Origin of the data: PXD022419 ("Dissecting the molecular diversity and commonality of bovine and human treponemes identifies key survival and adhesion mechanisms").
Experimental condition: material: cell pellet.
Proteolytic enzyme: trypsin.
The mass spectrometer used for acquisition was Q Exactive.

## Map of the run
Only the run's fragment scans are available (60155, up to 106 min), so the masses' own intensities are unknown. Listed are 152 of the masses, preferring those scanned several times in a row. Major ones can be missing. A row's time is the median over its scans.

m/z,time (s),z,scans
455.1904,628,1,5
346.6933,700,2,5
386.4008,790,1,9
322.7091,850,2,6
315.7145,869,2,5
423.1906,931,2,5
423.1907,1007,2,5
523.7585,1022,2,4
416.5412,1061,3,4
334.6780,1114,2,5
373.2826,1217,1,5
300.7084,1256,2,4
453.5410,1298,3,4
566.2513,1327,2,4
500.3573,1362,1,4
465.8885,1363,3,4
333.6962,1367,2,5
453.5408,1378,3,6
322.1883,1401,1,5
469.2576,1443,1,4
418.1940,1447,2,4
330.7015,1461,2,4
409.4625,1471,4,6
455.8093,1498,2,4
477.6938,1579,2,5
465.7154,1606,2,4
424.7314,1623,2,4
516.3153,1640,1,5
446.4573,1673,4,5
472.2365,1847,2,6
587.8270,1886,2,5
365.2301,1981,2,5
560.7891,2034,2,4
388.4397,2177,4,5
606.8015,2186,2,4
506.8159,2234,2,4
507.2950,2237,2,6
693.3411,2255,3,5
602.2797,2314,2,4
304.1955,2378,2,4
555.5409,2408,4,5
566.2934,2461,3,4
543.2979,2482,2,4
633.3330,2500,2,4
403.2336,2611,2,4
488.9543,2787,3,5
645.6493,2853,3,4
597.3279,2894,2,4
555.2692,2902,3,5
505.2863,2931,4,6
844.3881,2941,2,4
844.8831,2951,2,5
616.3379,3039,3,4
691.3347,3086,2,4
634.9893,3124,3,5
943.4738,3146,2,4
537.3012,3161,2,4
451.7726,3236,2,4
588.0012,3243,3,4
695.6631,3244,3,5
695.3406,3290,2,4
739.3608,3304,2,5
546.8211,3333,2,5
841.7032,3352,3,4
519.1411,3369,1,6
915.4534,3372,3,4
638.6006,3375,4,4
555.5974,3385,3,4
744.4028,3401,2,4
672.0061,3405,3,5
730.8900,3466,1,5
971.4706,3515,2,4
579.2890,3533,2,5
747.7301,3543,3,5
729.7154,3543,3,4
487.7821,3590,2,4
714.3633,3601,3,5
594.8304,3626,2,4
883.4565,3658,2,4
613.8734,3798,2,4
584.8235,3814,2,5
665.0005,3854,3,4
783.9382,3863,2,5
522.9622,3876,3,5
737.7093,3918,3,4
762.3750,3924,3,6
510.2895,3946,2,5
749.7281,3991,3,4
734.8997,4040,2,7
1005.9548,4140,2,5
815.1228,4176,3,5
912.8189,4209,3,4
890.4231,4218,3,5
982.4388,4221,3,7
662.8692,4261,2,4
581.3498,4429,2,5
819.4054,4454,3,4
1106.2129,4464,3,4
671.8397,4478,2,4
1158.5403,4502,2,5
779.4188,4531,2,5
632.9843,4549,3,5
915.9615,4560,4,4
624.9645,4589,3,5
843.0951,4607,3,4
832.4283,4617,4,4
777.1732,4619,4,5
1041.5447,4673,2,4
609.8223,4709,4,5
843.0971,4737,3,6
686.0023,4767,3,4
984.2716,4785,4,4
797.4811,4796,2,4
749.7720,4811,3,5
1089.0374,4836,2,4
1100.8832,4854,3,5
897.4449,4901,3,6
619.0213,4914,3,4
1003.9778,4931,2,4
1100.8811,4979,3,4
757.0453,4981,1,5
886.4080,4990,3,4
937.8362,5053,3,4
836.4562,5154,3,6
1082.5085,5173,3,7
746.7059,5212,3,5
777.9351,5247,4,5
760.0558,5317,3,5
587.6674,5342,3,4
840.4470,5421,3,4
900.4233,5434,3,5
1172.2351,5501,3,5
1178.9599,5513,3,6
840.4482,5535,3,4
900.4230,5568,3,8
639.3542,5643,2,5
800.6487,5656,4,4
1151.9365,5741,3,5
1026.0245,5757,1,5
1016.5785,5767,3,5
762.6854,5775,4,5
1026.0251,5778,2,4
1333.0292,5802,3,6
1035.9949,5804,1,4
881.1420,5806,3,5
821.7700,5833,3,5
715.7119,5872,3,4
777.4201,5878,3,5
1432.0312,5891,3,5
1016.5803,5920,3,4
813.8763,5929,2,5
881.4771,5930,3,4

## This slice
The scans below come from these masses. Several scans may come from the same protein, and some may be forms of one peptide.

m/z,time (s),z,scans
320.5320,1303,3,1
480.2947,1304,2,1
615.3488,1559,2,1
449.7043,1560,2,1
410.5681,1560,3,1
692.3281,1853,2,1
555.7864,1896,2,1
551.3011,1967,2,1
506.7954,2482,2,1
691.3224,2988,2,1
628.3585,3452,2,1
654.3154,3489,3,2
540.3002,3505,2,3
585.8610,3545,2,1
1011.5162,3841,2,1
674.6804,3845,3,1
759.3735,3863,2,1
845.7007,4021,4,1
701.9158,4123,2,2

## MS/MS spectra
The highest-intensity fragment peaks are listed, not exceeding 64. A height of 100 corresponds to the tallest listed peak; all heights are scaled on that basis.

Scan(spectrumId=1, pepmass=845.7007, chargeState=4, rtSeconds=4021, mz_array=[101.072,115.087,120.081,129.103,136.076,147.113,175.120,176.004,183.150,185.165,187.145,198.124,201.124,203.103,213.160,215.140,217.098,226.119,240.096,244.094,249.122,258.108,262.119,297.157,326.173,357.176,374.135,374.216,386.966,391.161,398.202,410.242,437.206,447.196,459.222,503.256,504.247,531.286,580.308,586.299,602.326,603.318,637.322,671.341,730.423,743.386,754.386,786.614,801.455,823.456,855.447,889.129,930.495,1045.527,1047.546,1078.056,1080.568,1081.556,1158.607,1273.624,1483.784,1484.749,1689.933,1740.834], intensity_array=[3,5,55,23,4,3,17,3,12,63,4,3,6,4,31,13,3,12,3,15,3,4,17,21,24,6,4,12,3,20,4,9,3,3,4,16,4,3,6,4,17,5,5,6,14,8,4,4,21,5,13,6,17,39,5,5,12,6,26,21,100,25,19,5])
Putative IDs: {"IVFNEITPQAIKDAVQEPIDIDEAKVEAQR": "90%"}
Source protein: DNA topoisomerase 1 (topA, A0AAE6ISX4, Treponema phagedenis)
Assignments:
| m/z | ion |
|---|---|
| 101.072 | immonium Q |
| 120.081 | immonium F |
| 175.120 | y1 |
| 185.165 | a2 |
| 187.145 | int IT-CO |
| 198.124 | int PQ-CO |
| 213.160 | b2 |
| 215.140 | int IT |
| 226.119 | int PQ |
| 240.096 | int QE-H2O |
| 244.094 | int NE |
| 258.108 | int QE |
| 262.119 | int FN |
| 297.157 | int PQA |
| 326.173 | int PID |
| 357.176 | int NEI |
| 374.216 | y3 |
| 391.161 | int FNE |
| 398.202 | int TPQA |
| 410.242 | int PQAI |
| 503.256 | y4 |
| 504.247 | int FNEI |
| 602.326 | y5 |
| 603.318 | b5 |
| 637.322 | y11^2 |
| 730.423 | y6 |
| 801.455 | y7 |
| 930.495 | y8 |
| 1045.527 | y9 |
| 1158.607 | y10 |
| 1273.624 | y11 |
| 1483.784 | y13 |

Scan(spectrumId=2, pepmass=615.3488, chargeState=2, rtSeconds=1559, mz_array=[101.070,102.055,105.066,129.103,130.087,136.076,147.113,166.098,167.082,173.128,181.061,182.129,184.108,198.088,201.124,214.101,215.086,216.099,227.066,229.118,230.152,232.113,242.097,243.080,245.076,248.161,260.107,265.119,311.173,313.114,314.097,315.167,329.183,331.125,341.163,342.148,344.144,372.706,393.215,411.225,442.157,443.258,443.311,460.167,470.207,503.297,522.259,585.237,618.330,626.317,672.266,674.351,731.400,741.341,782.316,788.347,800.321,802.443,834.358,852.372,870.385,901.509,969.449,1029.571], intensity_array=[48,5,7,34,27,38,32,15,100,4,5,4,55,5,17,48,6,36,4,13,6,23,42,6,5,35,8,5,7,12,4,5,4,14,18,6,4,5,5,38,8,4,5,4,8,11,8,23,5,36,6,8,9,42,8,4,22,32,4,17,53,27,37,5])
Putative IDs: {"ISQVALDEARK": "99%"}
Source protein: DNA topoisomerase 1 (topA, A0AAE6ISX4, Treponema phagedenis)
Assignments:
| m/z | ion |
|---|---|
| 101.070 | immonium Q |
| 102.055 | immonium E |
| 129.103 | y1-H2O |
| 130.087 | y1-NH3 |
| 147.113 | y1 |
| 173.128 | a2 |
| 201.124 | b2 |
| 311.173 | b3-H2O |
| 329.183 | b3 |
| 393.215 | y7-NH3^2 |
| 411.225 | b4-NH3 |
| 503.297 | y4 |
| 618.330 | y5 |
| 731.400 | y6 |
| 802.443 | y7 |
| 901.509 | y8 |
| 1029.571 | y9 |
Probably co-isolated: QMVEDSQYTK (2+, m/z 614.78): y2 248.161, b2 260.107, y5 626.317, y6 741.341, y7 870.385, y8 969.449

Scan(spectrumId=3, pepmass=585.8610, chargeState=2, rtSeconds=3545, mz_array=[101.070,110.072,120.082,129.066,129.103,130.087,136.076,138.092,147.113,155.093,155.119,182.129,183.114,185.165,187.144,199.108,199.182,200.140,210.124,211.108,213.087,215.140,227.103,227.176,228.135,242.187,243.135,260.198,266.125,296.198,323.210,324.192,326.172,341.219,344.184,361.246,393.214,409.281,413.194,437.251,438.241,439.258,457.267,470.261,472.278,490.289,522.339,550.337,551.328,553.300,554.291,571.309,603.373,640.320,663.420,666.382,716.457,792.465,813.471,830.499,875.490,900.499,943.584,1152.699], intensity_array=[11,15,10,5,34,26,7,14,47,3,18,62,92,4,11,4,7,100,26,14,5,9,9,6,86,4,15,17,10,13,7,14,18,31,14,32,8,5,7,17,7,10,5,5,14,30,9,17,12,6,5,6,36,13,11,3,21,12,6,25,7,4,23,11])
Putative IDs: {"QVLNIIETLK": "99%"}
Source protein: DNA topoisomerase 1 (topA, A0AAE6ISX4, Treponema phagedenis)
Assignments:
| m/z | ion |
|---|---|
| 101.070 | a1 |
| 129.103 | y1-H2O |
| 130.087 | y1-NH3 |
| 147.113 | y1 |
| 187.144 | int TL-CO |
| 199.182 | int II-CO |
| 200.140 | a2 |
| 210.124 | b2-H2O |
| 211.108 | b2-NH3 |
| 215.140 | int TL |
| 227.176 | int II |
| 228.135 | b2 |
| 242.187 | y2-H2O |
| 243.135 | int IE |
| 260.198 | y2 |
| 323.210 | b3-H2O |
| 324.192 | b3-NH3 |
| 326.172 | int IET-H2O |
| 341.219 | b3 |
| 344.184 | int IET |
| 361.246 | y3 |
| 437.251 | b4-H2O |
| 438.241 | b4-NH3 |
| 457.267 | int IIET |
| 470.261 | int NIIE |
| 472.278 | y4-H2O |
| 490.289 | y4 |
| 550.337 | b5-H2O |
| 603.373 | y5 |
| 663.420 | b6-H2O |
| 716.457 | y6 |
| 792.465 | b7-H2O |
| 813.471 | y7-NH3 |
| 830.499 | y7 |
| 943.584 | y8 |

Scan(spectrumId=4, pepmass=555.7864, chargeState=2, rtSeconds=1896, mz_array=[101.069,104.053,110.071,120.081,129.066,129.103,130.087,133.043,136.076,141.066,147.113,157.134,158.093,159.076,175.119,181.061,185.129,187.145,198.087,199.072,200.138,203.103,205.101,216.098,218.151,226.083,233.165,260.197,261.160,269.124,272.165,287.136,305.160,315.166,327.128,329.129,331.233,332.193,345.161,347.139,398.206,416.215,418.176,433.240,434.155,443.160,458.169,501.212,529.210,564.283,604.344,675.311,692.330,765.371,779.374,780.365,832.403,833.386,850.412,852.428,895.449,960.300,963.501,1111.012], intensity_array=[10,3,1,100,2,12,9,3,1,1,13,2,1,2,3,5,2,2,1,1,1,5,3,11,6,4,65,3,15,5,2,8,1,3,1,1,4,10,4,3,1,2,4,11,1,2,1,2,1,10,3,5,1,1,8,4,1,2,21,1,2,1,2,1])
Putative IDs: {"FIASQMTNAK": "99%"}
Source protein: DNA topoisomerase 1 (topA, A0AAE6ISX4, Treponema phagedenis)
Assignments:
| m/z | ion |
|---|---|
| 104.053 | immonium M |
| 120.081 | immonium F |
| 129.103 | y1-H2O |
| 130.087 | y1-NH3 |
| 141.066 | int AS-H2O |
| 147.113 | y1 |
| 157.134 | int IA-CO |
| 159.076 | int AS |
| 185.129 | int IA |
| 198.087 | int SQ-H2O |
| 200.138 | y2-H2O |
| 216.098 | int SQ |
| 218.151 | y2 |
| 233.165 | a2 |
| 261.160 | b2 |
| 269.124 | int ASQ-H2O |
| 287.136 | int ASQ |
| 315.166 | y3-NH3 |
| 329.129 | int SQM-H2O |
| 332.193 | b3 |
| 347.139 | int SQM |
| 416.215 | y4-NH3 |
| 418.176 | int ASQM |
| 433.240 | y4 |
| 564.283 | y5 |
| 675.311 | y6-NH3 |
| 692.330 | y6 |
| 779.374 | b7 |
| 832.403 | y8-H2O |
| 833.386 | y8-NH3 |
| 850.412 | y8 |
| 963.501 | y9 |

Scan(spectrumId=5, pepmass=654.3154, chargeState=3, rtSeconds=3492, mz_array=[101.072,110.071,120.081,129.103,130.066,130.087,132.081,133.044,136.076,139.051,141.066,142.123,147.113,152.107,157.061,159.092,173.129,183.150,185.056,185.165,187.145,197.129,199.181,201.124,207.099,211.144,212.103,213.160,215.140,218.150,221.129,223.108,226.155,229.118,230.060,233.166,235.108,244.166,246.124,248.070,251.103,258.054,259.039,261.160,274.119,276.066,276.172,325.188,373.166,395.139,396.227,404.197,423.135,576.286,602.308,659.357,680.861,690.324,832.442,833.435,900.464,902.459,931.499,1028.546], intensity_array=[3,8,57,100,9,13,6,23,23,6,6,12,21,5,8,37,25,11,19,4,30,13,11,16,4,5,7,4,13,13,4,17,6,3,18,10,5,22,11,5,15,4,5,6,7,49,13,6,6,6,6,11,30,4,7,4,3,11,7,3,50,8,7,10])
Putative IDs: {"C[Carbamidomethyl]DFISYFKPINATC[Carbamidomethyl]PK": "99%"}
Source protein: DNA topoisomerase 1 (topA, A0AAE6ISX4, Treponema phagedenis)
Assignments:
| m/z | ion |
|---|---|
| 120.081 | immonium F |
| 129.103 | y1-H2O |
| 130.087 | y1-NH3 |
| 133.044 | a1 |
| 136.076 | immonium Y |
| 147.113 | y1 |
| 226.155 | y2-H2O |
| 244.166 | y2 |
| 248.070 | a2 |
| 258.054 | b2-H2O |
| 276.066 | b2 |
| 325.188 | int PIN |
| 395.139 | a3 |
| 396.227 | int PINA |
| 404.197 | y3 |
| 423.135 | b3 |
| 576.286 | y5 |
| 690.324 | y6 |
| 900.464 | y8 |

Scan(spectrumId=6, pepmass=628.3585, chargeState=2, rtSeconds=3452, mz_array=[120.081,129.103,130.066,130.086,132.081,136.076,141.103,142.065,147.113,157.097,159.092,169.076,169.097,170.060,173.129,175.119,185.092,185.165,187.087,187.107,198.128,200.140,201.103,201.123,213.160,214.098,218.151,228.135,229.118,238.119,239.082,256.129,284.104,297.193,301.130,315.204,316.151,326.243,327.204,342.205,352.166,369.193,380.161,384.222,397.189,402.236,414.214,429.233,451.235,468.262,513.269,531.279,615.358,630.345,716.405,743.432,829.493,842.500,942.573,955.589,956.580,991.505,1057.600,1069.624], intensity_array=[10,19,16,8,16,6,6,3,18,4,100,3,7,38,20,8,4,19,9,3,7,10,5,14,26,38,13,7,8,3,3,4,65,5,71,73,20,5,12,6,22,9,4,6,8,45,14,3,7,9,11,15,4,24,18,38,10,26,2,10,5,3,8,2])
Putative IDs: {"WNLVIVESPAK": "99%"}
Source protein: DNA topoisomerase 1 (topA, A0AAE6ISX4, Treponema phagedenis)
Assignments:
| m/z | ion |
|---|---|
| 129.103 | y1-H2O |
| 130.086 | y1-NH3 |
| 141.103 | int PA-CO |
| 147.113 | y1 |
| 157.097 | int SP-CO |
| 159.092 | immonium W |
| 169.097 | int PA |
| 185.092 | int SP |
| 185.165 | int LV-CO |
| 200.140 | y2-H2O |
| 201.123 | y2-NH3 |
| 213.160 | int LV |
| 218.151 | y2 |
| 228.135 | int NL |
| 229.118 | int VE |
| 238.119 | int SPA-H2O |
| 256.129 | int SPA |
| 284.104 | b2-NH3 |
| 297.193 | y3-H2O |
| 301.130 | b2 |
| 315.204 | y3 |
| 316.151 | int VES |
| 326.243 | int LVI |
| 327.204 | int NLV |
| 342.205 | int IVE |
| 384.222 | y4-H2O |
| 397.189 | b3-NH3 |
| 402.236 | y4 |
| 414.214 | b3 |
| 429.233 | int IVES |
| 513.269 | y5-H2O |
| 531.279 | y5 |
| 630.345 | y6 |
| 743.432 | y7 |
| 842.500 | y8 |
| 955.589 | y9 |
| 1069.624 | y10 |

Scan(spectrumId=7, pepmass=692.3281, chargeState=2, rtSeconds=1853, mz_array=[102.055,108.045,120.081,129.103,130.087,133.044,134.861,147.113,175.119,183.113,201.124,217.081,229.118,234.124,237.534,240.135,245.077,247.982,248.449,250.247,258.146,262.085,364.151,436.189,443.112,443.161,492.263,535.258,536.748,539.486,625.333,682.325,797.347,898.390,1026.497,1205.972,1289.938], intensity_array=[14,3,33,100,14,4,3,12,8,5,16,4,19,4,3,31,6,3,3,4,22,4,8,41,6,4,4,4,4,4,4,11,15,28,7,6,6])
Putative IDs: {"LDEKTDFVC[Carbamidomethyl]EK": "99%"}
Source protein: DNA topoisomerase 1 (topA, A0AAE6ISX4, Treponema phagedenis)
Assignments:
| m/z | ion |
|---|---|
| 102.055 | immonium E |
| 120.081 | immonium F |
| 129.103 | y1-H2O |
| 130.087 | y1-NH3 |
| 133.044 | immonium C(cam) |
| 147.113 | y1 |
| 201.124 | a2 |
| 217.081 | int TD |
| 229.118 | b2 |
| 245.077 | int DE |
| 258.146 | y2-H2O |
| 364.151 | int TDF |
| 436.189 | y3 |
| 535.258 | y4 |
| 682.325 | y5 |
| 797.347 | y6 |
| 898.390 | y7 |
| 1026.497 | y8 |

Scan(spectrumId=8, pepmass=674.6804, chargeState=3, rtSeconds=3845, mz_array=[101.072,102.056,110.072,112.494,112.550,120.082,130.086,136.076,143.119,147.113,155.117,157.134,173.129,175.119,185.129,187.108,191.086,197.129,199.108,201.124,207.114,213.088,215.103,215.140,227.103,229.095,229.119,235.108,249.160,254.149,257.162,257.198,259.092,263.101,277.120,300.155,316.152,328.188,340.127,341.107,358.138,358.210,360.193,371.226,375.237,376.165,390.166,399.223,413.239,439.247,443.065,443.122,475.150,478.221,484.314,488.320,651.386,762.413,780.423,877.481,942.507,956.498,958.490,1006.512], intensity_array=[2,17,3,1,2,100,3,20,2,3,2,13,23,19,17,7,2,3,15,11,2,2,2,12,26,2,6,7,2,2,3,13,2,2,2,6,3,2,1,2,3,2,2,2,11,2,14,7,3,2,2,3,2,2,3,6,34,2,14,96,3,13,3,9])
Putative IDs: {"IAIDVENNFEPEYITVR": "99%"}
Source protein: DNA topoisomerase 1 (topA, A0AAE6ISX4, Treponema phagedenis)
Assignments:
| m/z | ion |
|---|---|
| 102.056 | immonium E |
| 120.082 | immonium F |
| 136.076 | immonium Y |
| 157.134 | a2 |
| 173.129 | int TV-CO |
| 175.119 | y1 |
| 185.129 | b2 |
| 187.108 | int DV-CO |
| 197.129 | int IT-H2O |
| 199.108 | int EP-CO |
| 201.124 | int TV |
| 215.103 | int DV |
| 215.140 | int IT |
| 227.103 | int EP |
| 229.095 | int NN |
| 229.119 | int ID |
| 257.162 | y2-NH3 |
| 277.120 | int FE |
| 300.155 | int AID |
| 328.188 | int IDV |
| 340.127 | int ENN-H2O |
| 358.138 | int ENN |
| 358.210 | y3-NH3 |
| 375.237 | y3 |
| 376.165 | int NNF |
| 390.166 | int PEY |
| 399.223 | int AIDV |
| 413.239 | b4 |
| 439.247 | y7^2 |
| 488.320 | y4 |
| 651.386 | y5 |
| 762.413 | y6-H2O |
| 780.423 | y6 |
| 877.481 | y7 |
| 1006.512 | y8 |

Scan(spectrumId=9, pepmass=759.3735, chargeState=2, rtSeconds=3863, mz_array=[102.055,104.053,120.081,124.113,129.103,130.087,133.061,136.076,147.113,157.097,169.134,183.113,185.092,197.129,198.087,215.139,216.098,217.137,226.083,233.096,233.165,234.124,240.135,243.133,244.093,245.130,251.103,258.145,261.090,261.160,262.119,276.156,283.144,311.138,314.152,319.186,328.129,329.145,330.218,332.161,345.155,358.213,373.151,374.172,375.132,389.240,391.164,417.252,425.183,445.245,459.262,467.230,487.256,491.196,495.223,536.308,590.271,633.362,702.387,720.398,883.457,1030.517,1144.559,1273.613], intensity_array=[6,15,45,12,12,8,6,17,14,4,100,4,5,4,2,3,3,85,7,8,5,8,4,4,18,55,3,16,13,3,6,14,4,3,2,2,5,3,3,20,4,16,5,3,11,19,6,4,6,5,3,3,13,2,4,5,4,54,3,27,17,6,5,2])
Putative IDs: {"LMENFYSPFIEK": "99%"}
Source protein: DNA topoisomerase 1 (topA, A0AAE6ISX4, Treponema phagedenis)
Assignments:
| m/z | ion |
|---|---|
| 102.055 | immonium E |
| 104.053 | immonium M |
| 120.081 | immonium F |
| 129.103 | y1-H2O |
| 130.087 | y1-NH3 |
| 136.076 | immonium Y |
| 147.113 | y1 |
| 157.097 | int SP-CO |
| 185.092 | int SP |
| 215.139 | int IE-CO |
| 216.098 | int EN-CO |
| 217.137 | a2 |
| 226.083 | int EN-H2O |
| 233.096 | int ME-CO |
| 233.165 | int FI-CO |
| 234.124 | int NF-CO |
| 243.133 | int IE |
| 244.093 | int EN |
| 245.130 | b2 |
| 251.103 | int YS |
| 258.145 | y2-H2O |
| 261.090 | int ME |
| 261.160 | int FI |
| 262.119 | int NF |
| 276.156 | y2 |
| 283.144 | int FY-CO |
| 311.138 | int FY |
| 314.152 | int SPF-H2O |
| 332.161 | int SPF |
| 358.213 | int PFI |
| 373.151 | int ENF-H2O |
| 374.172 | b3 |
| 375.132 | int MEN |
| 389.240 | y3 |
| 391.164 | int ENF |
| 425.183 | int NFY |
| 445.245 | int SPFI |
| 487.256 | int PFIE |
| 495.223 | int FYSP |
| 536.308 | y4 |
| 633.362 | y5 |
| 702.387 | y6-H2O |
| 720.398 | y6 |
| 883.457 | y7 |
| 1030.517 | y8 |
| 1144.559 | y9 |
| 1273.613 | y10 |

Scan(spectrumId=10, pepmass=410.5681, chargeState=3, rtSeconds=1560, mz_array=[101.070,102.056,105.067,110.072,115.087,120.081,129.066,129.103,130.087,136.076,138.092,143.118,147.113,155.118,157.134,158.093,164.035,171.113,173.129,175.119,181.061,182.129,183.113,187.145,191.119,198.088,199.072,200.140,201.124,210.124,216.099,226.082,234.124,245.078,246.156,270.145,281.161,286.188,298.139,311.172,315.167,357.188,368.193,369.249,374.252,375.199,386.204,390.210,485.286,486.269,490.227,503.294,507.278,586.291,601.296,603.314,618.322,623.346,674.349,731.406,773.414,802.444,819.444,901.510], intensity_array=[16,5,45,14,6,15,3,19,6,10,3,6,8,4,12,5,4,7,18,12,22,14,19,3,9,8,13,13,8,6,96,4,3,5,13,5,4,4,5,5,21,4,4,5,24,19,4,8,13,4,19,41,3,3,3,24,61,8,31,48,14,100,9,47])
The same neutral mass as scan 2, at another charge and at about the same time. Recurring here: scan 2's b2, y1, y4, y5, y6, y7 and y8.
Putative IDs: {"ISQVALDEARK": "99%"}
Source protein: DNA topoisomerase 1 (topA, A0AAE6ISX4, Treponema phagedenis)
Assignments:
| m/z | ion |
|---|---|
| 101.070 | immonium Q |
| 102.056 | immonium E |
| 129.103 | y1-H2O |
| 130.087 | y1-NH3 |
| 143.118 | int VA-CO |
| 147.113 | y1 |
| 171.113 | int VA |
| 173.129 | a2 |
| 183.113 | b2-H2O |
| 198.088 | int SQ-H2O |
| 201.124 | b2 |
| 216.099 | int SQ |
| 245.078 | int DE |
| 286.188 | y2-NH3 |
| 311.172 | b3-H2O |
| 315.167 | int SQV |
| 357.188 | int EAR |
| 374.252 | y3 |
| 386.204 | int SQVA |
| 485.286 | y4-H2O |
| 486.269 | y4-NH3 |
| 503.294 | y4 |
| 601.296 | y5-NH3 |
| 618.322 | y5 |
| 731.406 | y6 |
| 802.444 | y7 |
| 901.510 | y8 |

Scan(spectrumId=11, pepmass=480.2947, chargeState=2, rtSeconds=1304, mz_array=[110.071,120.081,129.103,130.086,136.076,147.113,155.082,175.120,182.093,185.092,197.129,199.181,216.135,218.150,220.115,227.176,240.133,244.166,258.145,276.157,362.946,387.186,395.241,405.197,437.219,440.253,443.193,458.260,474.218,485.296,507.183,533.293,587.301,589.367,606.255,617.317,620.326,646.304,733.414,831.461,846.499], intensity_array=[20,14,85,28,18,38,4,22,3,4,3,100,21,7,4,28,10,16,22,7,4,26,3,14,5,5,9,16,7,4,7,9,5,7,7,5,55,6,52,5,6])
Putative IDs: {"LLISKEEK": "70%", "LLLSKEEK": "25%"}
These differ only by I and L, which have the same mass.
Source protein: DNA topoisomerase 1 (topA, A0AAE6ISX4, Treponema phagedenis)
Assignments, assuming the first:
| m/z | ion |
|---|---|
| 129.103 | y1-H2O |
| 130.086 | y1-NH3 |
| 147.113 | y1 |
| 199.181 | a2 |
| 216.135 | int SK |
| 227.176 | b2 |
| 258.145 | y2-H2O |
| 276.157 | y2 |
| 387.186 | y3-H2O |
| 405.197 | y3 |
| 458.260 | int ISKE |
| 474.218 | int SKEE |
| 533.293 | y4 |
| 620.326 | y5 |
| 733.414 | y6 |
| 846.499 | y7 |

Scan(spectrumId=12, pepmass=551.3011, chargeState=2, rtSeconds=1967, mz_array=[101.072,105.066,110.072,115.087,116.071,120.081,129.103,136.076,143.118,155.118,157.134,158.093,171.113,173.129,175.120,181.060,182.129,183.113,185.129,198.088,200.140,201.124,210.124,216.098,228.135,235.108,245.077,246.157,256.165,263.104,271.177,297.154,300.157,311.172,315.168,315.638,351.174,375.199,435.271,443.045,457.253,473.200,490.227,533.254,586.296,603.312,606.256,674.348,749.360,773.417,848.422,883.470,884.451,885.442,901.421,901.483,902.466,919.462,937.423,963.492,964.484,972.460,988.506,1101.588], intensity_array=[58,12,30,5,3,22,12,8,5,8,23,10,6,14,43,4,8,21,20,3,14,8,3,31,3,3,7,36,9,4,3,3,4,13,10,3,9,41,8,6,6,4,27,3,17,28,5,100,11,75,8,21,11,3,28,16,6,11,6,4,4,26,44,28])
Against scan 10, the neutral mass is about 128.09 Da lighter. Shared peaks include scan 10's b2. Shifted by that mass: scan 10's y3 to 246.157 (y2 here), y4 to 375.199 (y3 here), y5 to 490.227 (y4 here), y6 to 603.312 (y5 here), y7 to 674.348 (y6 here).
Putative IDs: {"ISQVALDEAR": "99%"}
Source protein: DNA topoisomerase 1 (topA, A0AAE6ISX4, Treponema phagedenis)
Assignments:
| m/z | ion |
|---|---|
| 101.072 | immonium Q |
| 143.118 | int VA-CO |
| 158.093 | y1-NH3 |
| 171.113 | int VA |
| 173.129 | a2 |
| 175.120 | y1 |
| 183.113 | b2-H2O |
| 198.088 | int SQ-H2O |
| 200.140 | int QV-CO |
| 201.124 | b2 |
| 216.098 | int SQ |
| 228.135 | int QV |
| 245.077 | int DE |
| 246.157 | y2 |
| 297.154 | int SQV-H2O |
| 300.157 | int ALD |
| 311.172 | b3-H2O |
| 315.168 | int SQV |
| 375.199 | y3 |
| 473.200 | y4-NH3 |
| 490.227 | y4 |
| 603.312 | y5 |
| 674.348 | y6 |
| 773.417 | y7 |
| 883.470 | y8-H2O |
| 884.451 | y8-NH3 |
| 901.483 | y8 |
| 988.506 | y9 |
| 1101.588 | p |
Probably co-isolated: AIAVYPQGER (2+, m/z 552.30): b2 185.129, b3 256.165, y5 586.296, y6 749.360, y8 919.462

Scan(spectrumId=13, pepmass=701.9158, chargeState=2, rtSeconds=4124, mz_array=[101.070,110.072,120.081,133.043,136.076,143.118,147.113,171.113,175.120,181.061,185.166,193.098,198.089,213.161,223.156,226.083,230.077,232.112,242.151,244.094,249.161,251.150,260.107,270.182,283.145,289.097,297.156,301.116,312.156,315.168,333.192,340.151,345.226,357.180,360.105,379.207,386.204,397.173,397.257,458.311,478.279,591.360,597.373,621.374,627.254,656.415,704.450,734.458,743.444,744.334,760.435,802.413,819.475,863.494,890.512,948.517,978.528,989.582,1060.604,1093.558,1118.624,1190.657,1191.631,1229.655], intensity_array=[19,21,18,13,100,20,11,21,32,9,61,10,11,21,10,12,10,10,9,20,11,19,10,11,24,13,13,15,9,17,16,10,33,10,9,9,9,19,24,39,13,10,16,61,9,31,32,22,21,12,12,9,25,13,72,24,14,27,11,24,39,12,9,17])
Putative IDs: {"LVGYNLSPLLWK": "55%"}
Source protein: DNA topoisomerase 1 (topA, A0AAE6ISX4, Treponema phagedenis), if the peptide is right
Assignments:
| m/z | ion |
|---|---|
| 136.076 | immonium Y |
| 147.113 | y1 |
| 185.166 | a2 |
| 213.161 | b2 |
| 270.182 | b3 |
| 297.156 | int NLS-H2O |
| 315.168 | int NLS |
| 333.192 | y2 |
| 656.415 | y5 |
| 743.444 | y6 |
| 1190.657 | y10 |

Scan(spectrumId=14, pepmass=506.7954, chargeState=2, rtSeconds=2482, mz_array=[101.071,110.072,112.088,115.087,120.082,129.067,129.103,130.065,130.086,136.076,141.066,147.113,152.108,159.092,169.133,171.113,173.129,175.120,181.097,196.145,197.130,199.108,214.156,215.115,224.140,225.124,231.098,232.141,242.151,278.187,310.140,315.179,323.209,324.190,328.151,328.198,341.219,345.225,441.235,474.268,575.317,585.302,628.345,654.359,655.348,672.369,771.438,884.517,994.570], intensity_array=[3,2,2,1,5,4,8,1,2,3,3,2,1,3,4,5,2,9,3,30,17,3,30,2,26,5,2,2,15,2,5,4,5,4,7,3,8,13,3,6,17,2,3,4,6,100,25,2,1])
Putative IDs: {"QLVPTELGR": "99%"}
Source protein: DNA topoisomerase 1 (topA, A0AAE6ISX4, Treponema phagedenis)
Assignments:
| m/z | ion |
|---|---|
| 101.071 | a1 |
| 112.088 | immonium R-NH3 |
| 169.133 | int VP-CO |
| 171.113 | int LG |
| 175.120 | y1 |
| 181.097 | int PT-H2O |
| 197.130 | int VP |
| 199.108 | int PT |
| 214.156 | a2 |
| 215.115 | y2-NH3 |
| 224.140 | b2-H2O |
| 225.124 | b2-NH3 |
| 231.098 | int TE |
| 232.141 | y2 |
| 242.151 | b2 |
| 310.140 | int PTE-H2O |
| 323.209 | b3-H2O |
| 324.190 | b3-NH3 |
| 328.151 | int PTE |
| 328.198 | y3-NH3 |
| 341.219 | b3 |
| 345.225 | y3 |
| 441.235 | int PTEL |
| 474.268 | y4 |
| 575.317 | y5 |
| 654.359 | y6-H2O |
| 655.348 | y6-NH3 |
| 672.369 | y6 |
| 771.438 | y7 |
| 884.517 | y8 |

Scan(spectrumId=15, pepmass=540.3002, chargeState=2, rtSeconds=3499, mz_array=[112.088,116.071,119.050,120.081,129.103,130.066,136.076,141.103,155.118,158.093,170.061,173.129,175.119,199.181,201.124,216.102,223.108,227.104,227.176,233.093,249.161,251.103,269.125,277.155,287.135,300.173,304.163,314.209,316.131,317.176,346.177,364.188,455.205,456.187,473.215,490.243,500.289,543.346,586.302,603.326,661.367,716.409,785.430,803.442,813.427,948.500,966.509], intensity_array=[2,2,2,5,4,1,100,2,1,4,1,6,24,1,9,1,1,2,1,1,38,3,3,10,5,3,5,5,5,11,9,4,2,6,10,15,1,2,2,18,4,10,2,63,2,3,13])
Putative IDs: {"LYSLIWER": "90%", "LYSIIWER": "10%"}
These differ only by I and L, which have the same mass.
Source protein: DNA topoisomerase 1 (topA, A0AAE6ISX4, Treponema phagedenis)
Assignments, assuming the first:
| m/z | ion |
|---|---|
| 112.088 | immonium R-NH3 |
| 136.076 | immonium Y |
| 158.093 | y1-NH3 |
| 173.129 | int SL-CO |
| 175.119 | y1 |
| 199.181 | int LI-CO |
| 201.124 | int SL |
| 223.108 | int YS-CO |
| 227.176 | int LI |
| 233.093 | int YS-H2O |
| 249.161 | a2 |
| 251.103 | int YS |
| 277.155 | b2 |
| 287.135 | y2-NH3 |
| 300.173 | int IW |
| 304.163 | y2 |
| 314.209 | int SLI |
| 316.131 | int WE |
| 346.177 | b3-H2O |
| 364.188 | b3 |
| 473.215 | y3-NH3 |
| 490.243 | y3 |
| 500.289 | int SLIW |
| 586.302 | y4-NH3 |
| 603.326 | y4 |
| 716.409 | y5 |
| 785.430 | y6-H2O |
| 803.442 | y6 |
| 948.500 | y7-H2O |
| 966.509 | y7 |

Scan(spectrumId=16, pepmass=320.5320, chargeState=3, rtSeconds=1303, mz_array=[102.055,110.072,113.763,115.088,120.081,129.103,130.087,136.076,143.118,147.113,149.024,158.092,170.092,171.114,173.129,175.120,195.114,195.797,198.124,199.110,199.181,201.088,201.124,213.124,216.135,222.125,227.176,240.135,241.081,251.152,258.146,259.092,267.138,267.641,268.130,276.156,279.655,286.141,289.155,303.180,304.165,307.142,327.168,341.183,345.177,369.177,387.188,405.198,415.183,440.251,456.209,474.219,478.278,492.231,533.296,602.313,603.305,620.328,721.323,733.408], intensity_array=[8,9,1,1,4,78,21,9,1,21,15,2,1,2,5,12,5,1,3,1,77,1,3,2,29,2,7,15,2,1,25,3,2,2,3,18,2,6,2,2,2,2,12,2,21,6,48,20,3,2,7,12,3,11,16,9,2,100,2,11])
Putative IDs: {"LLISKEEK": "70%", "LLLSKEEK": "25%"}
These differ only by I and L, which have the same mass.
Source protein: DNA topoisomerase 1 (topA, A0AAE6ISX4, Treponema phagedenis)
Assignments, assuming the first:
| m/z | ion |
|---|---|
| 102.055 | immonium E |
| 129.103 | y1-H2O |
| 130.087 | y1-NH3 |
| 147.113 | y1 |
| 173.129 | int IS-CO |
| 198.124 | int SK-H2O |
| 199.181 | a2 |
| 201.124 | int IS |
| 216.135 | int SK |
| 227.176 | b2 |
| 241.081 | int EE-H2O |
| 258.146 | y2-H2O |
| 259.092 | int EE |
| 276.156 | y2 |
| 327.168 | int SKE-H2O |
| 345.177 | int SKE |
| 387.188 | y3-H2O |
| 405.198 | y3 |
| 474.219 | int SKEE |
| 533.296 | y4 |
| 602.313 | y5-H2O |
| 603.305 | y5-NH3 |
| 620.328 | y5 |
| 733.408 | y6 |

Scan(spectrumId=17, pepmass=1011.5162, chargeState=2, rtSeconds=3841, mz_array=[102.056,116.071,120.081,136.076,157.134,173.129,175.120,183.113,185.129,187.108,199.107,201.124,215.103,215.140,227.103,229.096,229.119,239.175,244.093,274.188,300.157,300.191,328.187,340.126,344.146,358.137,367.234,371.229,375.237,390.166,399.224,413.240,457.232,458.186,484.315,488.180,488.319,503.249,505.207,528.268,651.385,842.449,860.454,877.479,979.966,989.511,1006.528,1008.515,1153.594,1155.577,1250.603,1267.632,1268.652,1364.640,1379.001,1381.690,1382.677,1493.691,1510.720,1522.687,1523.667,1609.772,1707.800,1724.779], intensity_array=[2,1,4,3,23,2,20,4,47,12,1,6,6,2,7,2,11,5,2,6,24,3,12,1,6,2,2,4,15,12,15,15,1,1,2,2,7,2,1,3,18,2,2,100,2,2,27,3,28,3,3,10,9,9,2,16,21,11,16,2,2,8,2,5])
Same neutral mass as scan 8, in a different charge state and at about the same time. Recurring here: that scan's b2, b4, y1, y3, y4, y5, y7 and y8.
Putative IDs: {"IAIDVENNFEPEYITVR": "99%"}
Source protein: DNA topoisomerase 1 (topA, A0AAE6ISX4, Treponema phagedenis)
Assignments:
| m/z | ion |
|---|---|
| 102.056 | immonium E |
| 120.081 | immonium F |
| 136.076 | immonium Y |
| 157.134 | a2 |
| 173.129 | int TV-CO |
| 175.120 | y1 |
| 183.113 | int TV-H2O |
| 185.129 | b2 |
| 187.108 | int DV-CO |
| 199.107 | int EP-CO |
| 201.124 | int TV |
| 215.103 | int DV |
| 215.140 | int IT |
| 227.103 | int EP |
| 229.096 | int NN |
| 229.119 | int ID |
| 244.093 | int EN |
| 274.188 | y2 |
| 300.157 | int AID |
| 328.187 | int IDV |
| 340.126 | int ENN-H2O |
| 344.146 | int DVE |
| 358.137 | int ENN |
| 375.237 | y3 |
| 390.166 | int PEY |
| 399.224 | int AIDV |
| 413.240 | b4 |
| 457.232 | int IDVE |
| 458.186 | int DVEN |
| 488.319 | y4 |
| 503.249 | int PEYI |
| 505.207 | int ENNF |
| 651.385 | y5 |
| 860.454 | y7-NH3 |
| 877.479 | y7 |
| 1006.528 | y8 |
| 1153.594 | y9 |
| 1250.603 | y10-NH3 |
| 1267.632 | y10 |
| 1364.640 | y11-NH3 |
| 1381.690 | y11 |
| 1493.691 | y12-NH3 |
| 1510.720 | y12 |
| 1609.772 | y13 |
| 1707.800 | y14-NH3 |

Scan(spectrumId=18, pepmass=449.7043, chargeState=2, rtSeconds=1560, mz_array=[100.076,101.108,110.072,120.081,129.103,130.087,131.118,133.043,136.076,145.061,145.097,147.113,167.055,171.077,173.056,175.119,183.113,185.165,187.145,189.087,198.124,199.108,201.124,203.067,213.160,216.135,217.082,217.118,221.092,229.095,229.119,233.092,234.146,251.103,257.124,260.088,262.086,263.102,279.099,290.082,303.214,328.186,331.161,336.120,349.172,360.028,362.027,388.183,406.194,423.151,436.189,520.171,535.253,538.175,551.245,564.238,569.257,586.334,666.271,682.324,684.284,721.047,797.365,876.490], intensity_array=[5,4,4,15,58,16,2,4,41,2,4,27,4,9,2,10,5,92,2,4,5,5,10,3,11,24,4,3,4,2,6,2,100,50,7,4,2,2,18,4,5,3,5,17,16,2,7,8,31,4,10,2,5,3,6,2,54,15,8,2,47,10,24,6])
Against scan 7, this peptide measures about 485.25 Da lighter. Shared peaks include that scan's y1, y3, y4, y5 and y6.
Putative IDs: {"TDFVC[Carbamidomethyl]EK": "90%"}
Source protein: DNA topoisomerase 1 (topA, A0AAE6ISX4, Treponema phagedenis)
Assignments:
| m/z | ion |
|---|---|
| 101.108 | immonium K |
| 120.081 | immonium F |
| 129.103 | y1-H2O |
| 130.087 | y1-NH3 |
| 133.043 | immonium C(cam) |
| 147.113 | y1 |
| 189.087 | a2 |
| 217.082 | b2 |
| 436.189 | y3 |
| 535.253 | y4 |
| 682.324 | y5 |
| 797.365 | y6 |
Probably co-isolated: VLDYGDSK (2+, m/z 448.72): b2 213.160, y2 234.146, b3 328.186, y3 349.172, y4 406.194, y5 569.257, y6 684.284

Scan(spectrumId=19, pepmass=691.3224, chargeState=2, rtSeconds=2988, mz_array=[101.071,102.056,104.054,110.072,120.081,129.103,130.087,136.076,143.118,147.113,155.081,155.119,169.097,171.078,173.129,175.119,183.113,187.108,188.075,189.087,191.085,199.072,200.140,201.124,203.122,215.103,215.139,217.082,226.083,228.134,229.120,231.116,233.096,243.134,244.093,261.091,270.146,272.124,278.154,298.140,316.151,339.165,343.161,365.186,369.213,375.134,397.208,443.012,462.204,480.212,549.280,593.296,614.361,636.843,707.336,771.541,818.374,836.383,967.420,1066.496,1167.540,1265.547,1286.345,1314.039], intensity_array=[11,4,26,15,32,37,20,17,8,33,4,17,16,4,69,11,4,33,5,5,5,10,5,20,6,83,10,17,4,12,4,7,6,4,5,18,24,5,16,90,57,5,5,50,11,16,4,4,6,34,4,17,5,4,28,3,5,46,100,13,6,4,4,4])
Putative IDs: {"VDTVMENLDSMK": "99%"}
Source protein: DNA topoisomerase 1 (topA, A0AAE6ISX4, Treponema phagedenis)
Assignments:
| m/z | ion |
|---|---|
| 102.056 | immonium E |
| 104.054 | immonium M |
| 129.103 | y1-H2O |
| 130.087 | y1-NH3 |
| 147.113 | y1 |
| 173.129 | int TV-CO |
| 183.113 | int TV-H2O |
| 187.108 | a2 |
| 189.087 | int DT-CO |
| 199.072 | int DT-H2O |
| 200.140 | int NL-CO |
| 201.124 | int TV |
| 203.122 | int VM-CO |
| 215.103 | b2 |
| 217.082 | int DT |
| 226.083 | int EN-H2O |
| 228.134 | int NL |
| 229.120 | int LD |
| 231.116 | int VM |
| 233.096 | int ME-CO |
| 244.093 | int EN |
| 261.091 | int ME |
| 278.154 | y2 |
| 298.140 | b3-H2O |
| 316.151 | b3 |
| 343.161 | int NLD |
| 365.186 | y3 |
| 375.134 | int MEN |
| 397.208 | b4-H2O |
| 462.204 | y4-H2O |
| 480.212 | y4 |
| 593.296 | y5 |
| 707.336 | y6 |
| 818.374 | y7-H2O |
| 836.383 | y7 |
| 967.420 | y8 |
| 1066.496 | y9 |
| 1167.540 | y10 |
| 1265.547 | y11-NH3 |

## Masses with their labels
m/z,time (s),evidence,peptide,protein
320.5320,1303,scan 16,LLISKEEK (I or L uncertain),topA
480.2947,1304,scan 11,LLISKEEK (I or L uncertain),topA
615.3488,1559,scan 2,ISQVALDEARK,topA
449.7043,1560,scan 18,TDFVC[Carbamidomethyl]EK,topA
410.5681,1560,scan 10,ISQVALDEARK,topA
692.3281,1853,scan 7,LDEKTDFVC[Carbamidomethyl]EK,topA
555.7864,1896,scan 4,FIASQMTNAK,topA
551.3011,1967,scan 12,ISQVALDEAR,topA
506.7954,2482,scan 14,QLVPTELGR,topA
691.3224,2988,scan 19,VDTVMENLDSMK,topA
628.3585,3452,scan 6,WNLVIVESPAK,topA
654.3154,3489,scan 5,C[Carbamidomethyl]DFISYFKPINATC[Carbamidomethyl]PK,topA
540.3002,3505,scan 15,LYSLIWER,topA
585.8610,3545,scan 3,QVLNIIETLK,topA
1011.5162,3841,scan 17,IAIDVENNFEPEYITVR,topA
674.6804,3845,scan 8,IAIDVENNFEPEYITVR,topA
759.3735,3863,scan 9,LMENFYSPFIEK,topA
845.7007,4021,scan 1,IVFNEITPQAIKDAVQEPIDIDEAKVEAQR,topA
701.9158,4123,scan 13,LVGYNLSPLLWK (uncertain),"topA, if the peptide is right"

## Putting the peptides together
- Scans 1, 2, 3, 4, 5, 6, 7, 8, 9, 10, 11, 12, 14, 15, 16, 17, 18 and 19: 15 peptides of DNA topoisomerase 1 (topA, A0AAE6ISX4, Treponema phagedenis). These scans cover residues 15-25, 54-70, 121-150, 236-245, 318-328, 381-398, 431-438, 508-516, 555-578, 581-591 and 656-671 of its 716 residues. Scan 13 may belong here too.